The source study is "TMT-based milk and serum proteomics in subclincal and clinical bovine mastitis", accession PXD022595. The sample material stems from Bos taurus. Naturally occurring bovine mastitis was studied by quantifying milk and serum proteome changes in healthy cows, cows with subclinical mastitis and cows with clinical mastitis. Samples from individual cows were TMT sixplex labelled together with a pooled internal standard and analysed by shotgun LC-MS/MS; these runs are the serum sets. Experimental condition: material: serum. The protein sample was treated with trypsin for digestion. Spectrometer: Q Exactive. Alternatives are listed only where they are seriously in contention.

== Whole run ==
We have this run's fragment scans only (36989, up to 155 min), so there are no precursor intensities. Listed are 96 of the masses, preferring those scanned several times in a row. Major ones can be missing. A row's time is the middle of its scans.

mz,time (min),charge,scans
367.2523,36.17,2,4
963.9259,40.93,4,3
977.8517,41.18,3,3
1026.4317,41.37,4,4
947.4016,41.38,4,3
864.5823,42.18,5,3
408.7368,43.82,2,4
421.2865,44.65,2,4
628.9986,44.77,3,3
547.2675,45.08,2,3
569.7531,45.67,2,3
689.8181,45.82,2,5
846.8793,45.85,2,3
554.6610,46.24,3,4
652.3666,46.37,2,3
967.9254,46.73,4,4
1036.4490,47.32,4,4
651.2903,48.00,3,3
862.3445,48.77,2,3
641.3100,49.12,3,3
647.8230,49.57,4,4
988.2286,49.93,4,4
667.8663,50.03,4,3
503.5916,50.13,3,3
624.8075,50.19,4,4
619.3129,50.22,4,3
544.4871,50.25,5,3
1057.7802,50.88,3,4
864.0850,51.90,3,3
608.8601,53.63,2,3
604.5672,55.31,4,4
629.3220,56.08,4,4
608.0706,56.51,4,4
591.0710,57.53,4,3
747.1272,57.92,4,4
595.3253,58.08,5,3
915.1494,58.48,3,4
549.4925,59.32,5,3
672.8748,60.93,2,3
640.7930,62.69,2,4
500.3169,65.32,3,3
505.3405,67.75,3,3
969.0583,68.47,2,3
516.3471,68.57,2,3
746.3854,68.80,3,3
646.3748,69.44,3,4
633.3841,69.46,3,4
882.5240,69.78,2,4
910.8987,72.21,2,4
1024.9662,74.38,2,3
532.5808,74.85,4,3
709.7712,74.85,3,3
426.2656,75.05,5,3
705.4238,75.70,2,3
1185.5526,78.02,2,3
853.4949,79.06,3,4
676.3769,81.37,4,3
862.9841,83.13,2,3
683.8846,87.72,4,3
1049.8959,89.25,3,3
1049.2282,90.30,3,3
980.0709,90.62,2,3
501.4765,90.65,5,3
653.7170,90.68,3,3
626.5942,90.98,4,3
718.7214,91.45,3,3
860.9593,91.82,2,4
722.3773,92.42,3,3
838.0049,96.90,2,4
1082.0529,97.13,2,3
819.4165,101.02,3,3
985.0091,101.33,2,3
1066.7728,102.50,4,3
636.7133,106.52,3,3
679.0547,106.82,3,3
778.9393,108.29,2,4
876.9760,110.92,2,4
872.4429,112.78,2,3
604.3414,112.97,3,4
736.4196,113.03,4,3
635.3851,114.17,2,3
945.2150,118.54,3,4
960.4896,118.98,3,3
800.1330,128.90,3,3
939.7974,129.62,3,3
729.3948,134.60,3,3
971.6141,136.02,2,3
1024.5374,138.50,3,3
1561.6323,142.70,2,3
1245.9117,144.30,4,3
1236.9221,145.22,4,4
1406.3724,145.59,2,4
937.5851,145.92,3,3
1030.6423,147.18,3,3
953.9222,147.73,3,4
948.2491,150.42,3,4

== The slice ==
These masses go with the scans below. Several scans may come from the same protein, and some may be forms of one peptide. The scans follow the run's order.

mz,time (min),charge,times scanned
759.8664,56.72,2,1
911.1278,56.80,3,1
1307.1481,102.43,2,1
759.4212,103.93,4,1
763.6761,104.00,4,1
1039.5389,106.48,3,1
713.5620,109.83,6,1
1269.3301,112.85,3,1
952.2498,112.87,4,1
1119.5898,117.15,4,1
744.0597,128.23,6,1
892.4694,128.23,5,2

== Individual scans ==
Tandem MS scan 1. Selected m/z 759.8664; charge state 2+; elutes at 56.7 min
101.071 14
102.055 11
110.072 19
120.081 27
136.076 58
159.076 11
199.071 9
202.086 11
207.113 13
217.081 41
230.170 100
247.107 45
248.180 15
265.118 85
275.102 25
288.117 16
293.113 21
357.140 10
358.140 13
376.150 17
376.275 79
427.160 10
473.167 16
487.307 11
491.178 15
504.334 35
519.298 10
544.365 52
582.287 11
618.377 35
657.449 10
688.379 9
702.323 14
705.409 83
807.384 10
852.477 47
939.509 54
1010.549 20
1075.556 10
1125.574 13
Assigned peaks: 376.275 = y1 | 504.334 = y2 | 618.377 = y3 | 705.409 = y4 | 852.477 = y5 | 939.509 = y6 | 1010.549 = y7 | 1125.574 = y8 | 293.113 = b2 | 487.307 = y2-NH3 | 688.379 = y4-NH3 | 275.102 = b2-H2O | 376.150 = b3-H2O | 491.178 = b4-H2O | 102.055 = a1 | 265.118 = a2 | 159.076 = internal AS | 199.071 = internal TD-H2O | 217.081 = internal TD | 288.117 = internal TDA | 101.071 = imm. Q | 120.081 = imm. F | 136.076 = imm. Y | 230.170 = tag ion
Putative peptide: EYTDASFSNQK(+229.16)
Assignment confidence: almost certain
Source protein: ferroxidase (CP, A0A3Q1NJB1)

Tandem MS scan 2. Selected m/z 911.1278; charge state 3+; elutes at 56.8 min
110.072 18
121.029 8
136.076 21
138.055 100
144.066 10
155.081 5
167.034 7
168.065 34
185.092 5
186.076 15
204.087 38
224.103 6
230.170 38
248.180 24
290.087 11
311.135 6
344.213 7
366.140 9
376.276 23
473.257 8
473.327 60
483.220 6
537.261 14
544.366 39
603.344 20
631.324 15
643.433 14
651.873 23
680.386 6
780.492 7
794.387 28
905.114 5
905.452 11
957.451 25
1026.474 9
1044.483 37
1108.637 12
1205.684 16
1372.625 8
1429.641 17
Assigned peaks: 376.276 = y1 | 473.327 = y2 | 544.366 = y3 | 643.433 = y4 | 780.492 = y5 | 1108.637 = y9 | 1205.684 = y10 | 603.344 = y10 2+ | 651.873 = y11 2+ | 680.386 = y12 2+ | 344.213 = b1 | 473.257 = b2 | 631.324 = b4 | 794.387 = b5 | 957.451 = b6 | 1044.483 = b7 | 1372.625 = b11 | 1429.641 = b12 | 1026.474 = b7-H2O | 905.452 = parent-NH3 3+ | 155.081 = internal GP | 185.092 = internal SP | 483.220 = internal PSGSGP | 110.072 = imm. H | 136.076 = imm. Y | 230.170 = tag ion
Putative peptide: (+229.16)-NEGTYYSPSGSGPPPSGSHVAPK(+229.16)
Assignment confidence: almost certain
Source protein: ferroxidase (CP, A0A3Q1NJB1)

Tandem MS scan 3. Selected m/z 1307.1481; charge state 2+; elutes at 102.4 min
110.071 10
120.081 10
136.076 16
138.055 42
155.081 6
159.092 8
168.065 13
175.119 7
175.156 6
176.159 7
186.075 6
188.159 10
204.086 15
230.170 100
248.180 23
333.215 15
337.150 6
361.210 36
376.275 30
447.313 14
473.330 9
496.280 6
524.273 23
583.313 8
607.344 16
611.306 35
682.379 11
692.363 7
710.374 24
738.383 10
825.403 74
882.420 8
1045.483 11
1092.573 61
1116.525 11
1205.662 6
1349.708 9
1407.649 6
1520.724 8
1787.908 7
Assigned peaks: 376.275 = y1 | 447.313 = y2 | 607.344 = y3 | 738.383 = y4 | 1092.573 = y8 | 1205.662 = y9 | 1349.708 = y11 | 361.210 = b1 | 524.273 = b2 | 611.306 = b3 | 710.374 = b4 | 825.403 = b5 | 882.420 = b6 | 1045.483 = b7 | 1116.525 = b8 | 1407.649 = b11 | 1520.724 = b12 | 692.363 = b4-H2O | 333.215 = a1 | 496.280 = a2 | 583.313 = a3 | 682.379 = a4 | 155.081 = internal PG | 120.081 = imm. F | 136.076 = imm. Y | 230.170 = tag ion
Putative peptide: (+229.16)-MYSVN(+0.98)GYAFGSLPGLSMC(+57.02)AK(+229.16) as its M+1 isotope
Assignment confidence: highly likely
Source protein: ferroxidase (CP, A0A3Q1NJB1)

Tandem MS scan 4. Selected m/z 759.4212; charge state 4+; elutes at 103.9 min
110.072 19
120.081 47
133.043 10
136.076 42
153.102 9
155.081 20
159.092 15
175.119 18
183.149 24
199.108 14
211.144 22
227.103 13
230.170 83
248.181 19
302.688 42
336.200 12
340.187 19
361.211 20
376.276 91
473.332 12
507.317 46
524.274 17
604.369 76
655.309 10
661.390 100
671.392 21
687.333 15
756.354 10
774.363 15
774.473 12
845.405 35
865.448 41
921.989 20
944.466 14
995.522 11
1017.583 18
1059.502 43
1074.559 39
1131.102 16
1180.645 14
Assigned peaks: 376.276 = y1 | 507.317 = y2 | 604.369 = y3 | 302.688 = y3 2+ | 661.390 = y4 | 774.473 = y5 | 361.211 = b1 | 524.274 = b2 | 687.333 = b3 | 774.363 = b4 | 845.405 = b5 | 944.466 = b6 | 1059.502 = b7 | 865.448 = b11 2+ | 921.989 = b12 2+ | 995.522 = b13 2+ | 1074.559 = b15 2+ | 1131.102 = b16 2+ | 756.354 = b4-H2O | 155.081 = internal GP | 199.108 = internal PT | 671.392 = internal DPTK(+229.16) | 120.081 = imm. F | 136.076 = imm. Y | 230.170 = tag ion
Putative peptide: (+229.16)-MYYSAVDPTK(+229.16)DIFTGLIGPMK(+229.16)
Assignment confidence: almost certain
Source protein: ferroxidase (CP, A0A3Q1NJB1)

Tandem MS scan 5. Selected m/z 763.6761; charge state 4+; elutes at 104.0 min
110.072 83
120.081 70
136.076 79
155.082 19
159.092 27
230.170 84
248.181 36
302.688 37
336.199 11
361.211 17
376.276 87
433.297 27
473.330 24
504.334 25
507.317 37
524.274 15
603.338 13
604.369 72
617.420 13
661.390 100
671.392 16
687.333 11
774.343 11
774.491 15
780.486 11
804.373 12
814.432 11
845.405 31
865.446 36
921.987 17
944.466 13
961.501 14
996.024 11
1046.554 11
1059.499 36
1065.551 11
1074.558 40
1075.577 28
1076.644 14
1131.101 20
Assigned peaks: 376.276 = y1 | 507.317 = y2 | 604.369 = y3 | 302.688 = y3 2+ | 661.390 = y4 | 361.211 = b1 | 524.274 = b2 | 687.333 = b3 | 845.405 = b5 | 944.466 = b6 | 1059.499 = b7 | 155.082 = internal GP | 120.081 = imm. F | 136.076 = imm. Y | 230.170 = tag ion
Putative peptide: (+229.16)-MYYSAVDP(+15.99)TK(+229.16)DIFTGLIGPMK(+229.16) as its M+1 isotope
Assignment confidence: more likely than not
Source protein: ferroxidase (CP, A0A3Q1NJB1), if the peptide is right

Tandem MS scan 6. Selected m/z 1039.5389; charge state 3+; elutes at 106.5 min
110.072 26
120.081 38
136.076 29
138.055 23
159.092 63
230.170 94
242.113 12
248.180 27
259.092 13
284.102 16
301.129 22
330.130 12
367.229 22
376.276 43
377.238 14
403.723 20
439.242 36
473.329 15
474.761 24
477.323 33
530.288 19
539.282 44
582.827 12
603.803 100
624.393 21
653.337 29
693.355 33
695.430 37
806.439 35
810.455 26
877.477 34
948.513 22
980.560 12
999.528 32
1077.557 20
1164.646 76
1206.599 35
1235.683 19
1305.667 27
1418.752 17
Assigned peaks: 376.276 = y1 | 477.323 = y2 | 624.393 = y3 | 695.430 = y4 | 810.455 = y5 | 980.560 = y7 | 1164.646 = y9 | 582.827 = y9 2+ | 1235.683 = y10 | 367.229 = b1 | 530.288 = b2 | 693.355 = b3 | 806.439 = b4 | 403.723 = b4 2+ | 877.477 = b5 | 439.242 = b5 2+ | 948.513 = b6 | 474.761 = b6 2+ | 1077.557 = b7 | 539.282 = b7 2+ | 1206.599 = b8 | 603.803 = b8 2+ | 1305.667 = b9 | 653.337 = b9 2+ | 1418.752 = b10 | 242.113 = internal PSG | 259.092 = internal EE | 301.129 = internal WN | 330.130 = internal AEE | 110.072 = imm. H | 120.081 = imm. F | 136.076 = imm. Y | 159.092 = imm. W | 230.170 = tag ion
Putative peptide: (+229.16)-HYYIAAEEVIWNYAPSGIDAFTK(+229.16)
Assignment confidence: almost certain
Source protein: ferroxidase (CP, A0A3Q1NJB1)

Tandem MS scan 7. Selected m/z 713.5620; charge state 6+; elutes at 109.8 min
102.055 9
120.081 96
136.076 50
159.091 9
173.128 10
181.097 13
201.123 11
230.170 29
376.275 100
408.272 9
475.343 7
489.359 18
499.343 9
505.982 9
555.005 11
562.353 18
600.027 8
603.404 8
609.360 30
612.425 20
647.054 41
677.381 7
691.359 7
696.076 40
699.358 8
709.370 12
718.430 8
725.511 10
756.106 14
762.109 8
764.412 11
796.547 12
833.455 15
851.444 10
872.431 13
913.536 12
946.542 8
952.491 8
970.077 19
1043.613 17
Assigned peaks: 376.275 = y1 | 489.359 = y2 | 603.404 = y3 | 718.430 = y4 | 833.455 = y5 | 946.542 = y6 | 408.272 = b3 2+ | 505.982 = b7 3+ | 555.005 = b8 3+ | 913.536 = b9 2+ | 609.360 = b9 3+ | 970.077 = b10 2+ | 647.054 = b10 3+ | 1043.613 = b11 2+ | 696.076 = b11 3+ | 762.109 = b13 3+ | 173.128 = internal TV-CO | 201.123 = internal TV | 102.055 = imm. E | 120.081 = imm. F | 136.076 = imm. Y | 230.170 = tag ion
Putative peptide: (+229.16)-LK(+229.16)DVDK(+229.16)EFYLFPTVFDENESLLLDDNIK(+229.16)
Assignment confidence: highly likely
Source protein: ferroxidase (CP, A0A3Q1NJB1)

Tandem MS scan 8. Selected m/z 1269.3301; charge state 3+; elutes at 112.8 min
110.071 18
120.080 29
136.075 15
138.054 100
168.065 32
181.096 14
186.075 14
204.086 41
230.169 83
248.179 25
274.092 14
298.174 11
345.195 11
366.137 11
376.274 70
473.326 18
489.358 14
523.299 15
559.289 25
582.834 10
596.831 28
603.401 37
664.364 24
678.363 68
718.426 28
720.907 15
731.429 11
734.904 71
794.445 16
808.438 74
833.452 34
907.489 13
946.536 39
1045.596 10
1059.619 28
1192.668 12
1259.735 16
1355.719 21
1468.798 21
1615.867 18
Against scan 7, this peptide measures about 470.36 Da lighter. Recurring here: scan 7's y1, y2, y3, y4, y5 and y6. Shifted by that mass, divided by the ion's charge: that scan's b9 2+ to 678.363 (b7 2+ here), b10 2+ to 734.904 (b8 2+ here), b11 2+ to 808.438 (b9 2+ here).
Assigned peaks: 376.274 = y1 | 489.358 = y2 | 603.401 = y3 | 718.426 = y4 | 833.452 = y5 | 946.536 = y6 | 1059.619 = y7 | 1259.735 = y9 | 345.195 = b1 | 559.289 = b3 | 1045.596 = b5 | 523.299 = b5 2+ | 596.831 = b6 2+ | 1355.719 = b7 | 678.363 = b7 2+ | 1468.798 = b8 | 734.904 = b8 2+ | 1615.867 = b9 | 808.438 = b9 2+ | 907.489 = b11 2+ | 298.174 = internal PTV | 120.080 = imm. F | 136.075 = imm. Y | 230.169 = tag ion
Putative peptide: (+229.16)-DVDK(+229.16)EFYLFPTVFDENESLLLDDNIK(+229.16)
Assignment confidence: highly likely
Source protein: ferroxidase (CP, A0A3Q1NJB1)

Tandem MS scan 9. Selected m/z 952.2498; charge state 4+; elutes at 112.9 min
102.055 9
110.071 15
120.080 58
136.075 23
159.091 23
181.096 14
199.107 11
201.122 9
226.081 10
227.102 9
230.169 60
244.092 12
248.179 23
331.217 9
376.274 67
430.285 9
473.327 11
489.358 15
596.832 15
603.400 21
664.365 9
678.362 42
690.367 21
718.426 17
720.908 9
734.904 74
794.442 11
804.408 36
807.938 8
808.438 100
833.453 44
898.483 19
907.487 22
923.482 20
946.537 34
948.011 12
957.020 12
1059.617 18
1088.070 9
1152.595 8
The same neutral mass as scan 8, in a different charge state and at about the same time. Recurring here: scan 8's b11 2+, y1, y2, y3, y4, y5, y6 and y7.
Assigned peaks: 376.274 = y1 | 489.358 = y2 | 603.400 = y3 | 718.426 = y4 | 833.453 = y5 | 946.537 = y6 | 1059.617 = y7 | 596.832 = b6 2+ | 678.362 = b7 2+ | 734.904 = b8 2+ | 808.438 = b9 2+ | 907.487 = b11 2+ | 957.020 = b12 2+ | 1088.070 = b14 2+ | 1152.595 = b15 2+ | 898.483 = b11-H2O 2+ | 181.096 = internal PT-H2O | 199.107 = internal PT | 201.122 = internal TV | 226.081 = internal EN-H2O | 244.092 = internal EN | 102.055 = imm. E | 120.080 = imm. F | 136.075 = imm. Y | 230.169 = tag ion
Putative peptide: (+229.16)-DVDK(+229.16)EFYLFPTVFDENESLLLDDNIK(+229.16)
Assignment confidence: highly likely
Source protein: ferroxidase (CP, A0A3Q1NJB1)

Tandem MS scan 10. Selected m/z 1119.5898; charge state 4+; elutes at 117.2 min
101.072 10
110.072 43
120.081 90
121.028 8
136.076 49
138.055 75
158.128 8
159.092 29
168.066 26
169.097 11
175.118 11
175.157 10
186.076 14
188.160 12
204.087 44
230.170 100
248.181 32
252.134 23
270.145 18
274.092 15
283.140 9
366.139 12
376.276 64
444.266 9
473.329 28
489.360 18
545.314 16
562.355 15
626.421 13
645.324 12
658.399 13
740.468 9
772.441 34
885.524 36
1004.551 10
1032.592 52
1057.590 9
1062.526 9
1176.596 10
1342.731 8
Assigned peaks: 376.276 = y1 | 489.360 = y2 | 626.421 = y3 | 740.468 = y4 | 444.266 = b2 | 545.314 = b3 | 658.399 = b4 | 772.441 = b5 | 885.524 = b6 | 1032.592 = b7 | 169.097 = internal PA | 252.134 = internal PAT-H2O | 270.145 = internal PAT | 645.324 = internal PATLFD | 101.072 = imm. Q | 110.072 = imm. H | 120.081 = imm. F | 159.092 = imm. W | 230.170 = tag ion
Putative peptide: (+229.16)-VDTINLFPATLFDALMVAQNP(+15.99)GQWMLSC(+57.02)QNLNHLK(+229.16) as its M+1 isotope
Assignment confidence: less likely
Other candidates: (+229.16)-VDTINLFPATLFDALMVAQNPGQWM(+15.99)LSC(+57.02)QNLNHLK(+229.16) as its M+1 isotope (less likely); (+229.16)-VDTINLFPATLFDALM(+15.99)VAQNPGQWMLSC(+57.02)QNLNHLK(+229.16) as its M+1 isotope (less likely)
Source protein: ferroxidase (CP, A0A3Q1NJB1)

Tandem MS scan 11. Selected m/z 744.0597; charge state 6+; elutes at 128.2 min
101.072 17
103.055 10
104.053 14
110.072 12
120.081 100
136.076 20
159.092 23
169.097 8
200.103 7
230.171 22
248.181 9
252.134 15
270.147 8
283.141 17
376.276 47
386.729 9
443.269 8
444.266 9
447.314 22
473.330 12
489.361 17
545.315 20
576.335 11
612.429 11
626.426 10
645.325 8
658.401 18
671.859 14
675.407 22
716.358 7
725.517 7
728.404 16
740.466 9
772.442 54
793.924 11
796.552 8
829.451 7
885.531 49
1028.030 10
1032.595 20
Assigned peaks: 376.276 = y1 | 489.361 = y2 | 626.426 = y3 | 740.466 = y4 | 671.859 = y9 2+ | 728.404 = y10 2+ | 793.924 = y11 2+ | 1028.030 = y15 2+ | 444.266 = b2 | 545.315 = b3 | 658.401 = b4 | 772.442 = b5 | 885.531 = b6 | 1032.595 = b7 | 169.097 = internal PA | 200.103 = internal AQ | 252.134 = internal PAT-H2O | 270.147 = internal PAT | 283.141 = internal PGQ | 645.325 = internal PATLFD | 101.072 = imm. Q | 104.053 = imm. M | 110.072 = imm. H | 120.081 = imm. F | 159.092 = imm. W | 230.171 = tag ion
Putative peptide: (+229.16)-VDTINLFPATLFDALMVAQNPGQWMLSC(+57.02)QNLNHLK(+229.16) as its M+1 isotope
Assignment confidence: highly likely
Source protein: ferroxidase (CP, A0A3Q1NJB1)

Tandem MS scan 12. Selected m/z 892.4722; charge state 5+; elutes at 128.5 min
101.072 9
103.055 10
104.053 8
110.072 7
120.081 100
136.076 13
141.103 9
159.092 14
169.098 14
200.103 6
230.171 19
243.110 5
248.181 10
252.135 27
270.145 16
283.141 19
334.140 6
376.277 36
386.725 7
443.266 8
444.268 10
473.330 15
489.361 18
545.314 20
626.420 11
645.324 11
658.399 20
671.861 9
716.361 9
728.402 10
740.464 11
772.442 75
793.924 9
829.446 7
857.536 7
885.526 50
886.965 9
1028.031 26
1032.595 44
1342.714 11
Assigned peaks: 376.277 = y1 | 489.361 = y2 | 626.420 = y3 | 740.464 = y4 | 1342.714 = y9 | 671.861 = y9 2+ | 728.402 = y10 2+ | 793.924 = y11 2+ | 886.965 = y12 2+ | 1028.031 = y15 2+ | 444.268 = b2 | 545.314 = b3 | 658.399 = b4 | 772.442 = b5 | 885.526 = b6 | 1032.595 = b7 | 857.536 = a6 | 141.103 = internal PA-CO | 169.098 = internal PA | 200.103 = internal AQ | 243.110 = internal QN | 252.135 = internal PAT-H2O | 270.145 = internal PAT | 283.141 = internal PGQ | 334.140 = internal FDA | 645.324 = internal PATLFD | 101.072 = imm. Q | 104.053 = imm. M | 110.072 = imm. H | 120.081 = imm. F | 159.092 = imm. W | 230.171 = tag ion
Putative peptide: (+229.16)-VDTINLFPATLFDALMVAQNPGQWMLSC(+57.02)QNLNHLK(+229.16)
Assignment confidence: highly likely
Source protein: ferroxidase (CP, A0A3Q1NJB1)

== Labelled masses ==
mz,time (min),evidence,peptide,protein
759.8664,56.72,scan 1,EYTDASFSNQK(+229.16),ferroxidase (A0A3Q1NJB1)
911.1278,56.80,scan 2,(+229.16)-NEGTYYSPSGSGPPPSGSHVAPK(+229.16),ferroxidase (A0A3Q1NJB1)
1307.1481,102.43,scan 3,(+229.16)-MYSVN(+0.98)GYAFGSLPGLSMC(+57.02)AK(+229.16) as its M+1 isotope,ferroxidase (A0A3Q1NJB1)
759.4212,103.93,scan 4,(+229.16)-MYYSAVDPTK(+229.16)DIFTGLIGPMK(+229.16),ferroxidase (A0A3Q1NJB1)
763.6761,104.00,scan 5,(+229.16)-MYYSAVDP(+15.99)TK(+229.16)DIFTGLIGPMK(+229.16) as its M+1 isotope (uncertain),"ferroxidase (A0A3Q1NJB1), if the peptide is right"
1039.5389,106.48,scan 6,(+229.16)-HYYIAAEEVIWNYAPSGIDAFTK(+229.16),ferroxidase (A0A3Q1NJB1)
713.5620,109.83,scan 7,(+229.16)-LK(+229.16)DVDK(+229.16)EFYLFPTVFDENESLLLDDNIK(+229.16),ferroxidase (A0A3Q1NJB1)
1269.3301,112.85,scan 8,(+229.16)-DVDK(+229.16)EFYLFPTVFDENESLLLDDNIK(+229.16),ferroxidase (A0A3Q1NJB1)
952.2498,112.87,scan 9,(+229.16)-DVDK(+229.16)EFYLFPTVFDENESLLLDDNIK(+229.16),ferroxidase (A0A3Q1NJB1)
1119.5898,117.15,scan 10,(+229.16)-VDTINLFPATLFDALMVAQNP(+15.99)GQWMLSC(+57.02)QNLNHLK(+229.16) as its M+1 isotope (site uncertain),ferroxidase (A0A3Q1NJB1)
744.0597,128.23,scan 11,(+229.16)-VDTINLFPATLFDALMVAQNPGQWMLSC(+57.02)QNLNHLK(+229.16) as its M+1 isotope,ferroxidase (A0A3Q1NJB1)
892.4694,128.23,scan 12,(+229.16)-VDTINLFPATLFDALMVAQNPGQWMLSC(+57.02)QNLNHLK(+229.16),ferroxidase (A0A3Q1NJB1)

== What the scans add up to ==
- Scans 1, 2, 3, 4, 6, 7, 8, 9, 10, 11 and 12: 8 peptides of ferroxidase (CP, A0A3Q1NJB1). These scans cover residues 259-278, 311-345, 372-394, 426-436, 485-507, 533-553 and 566-593 of its 1060 residues. Scan 5 may belong here too.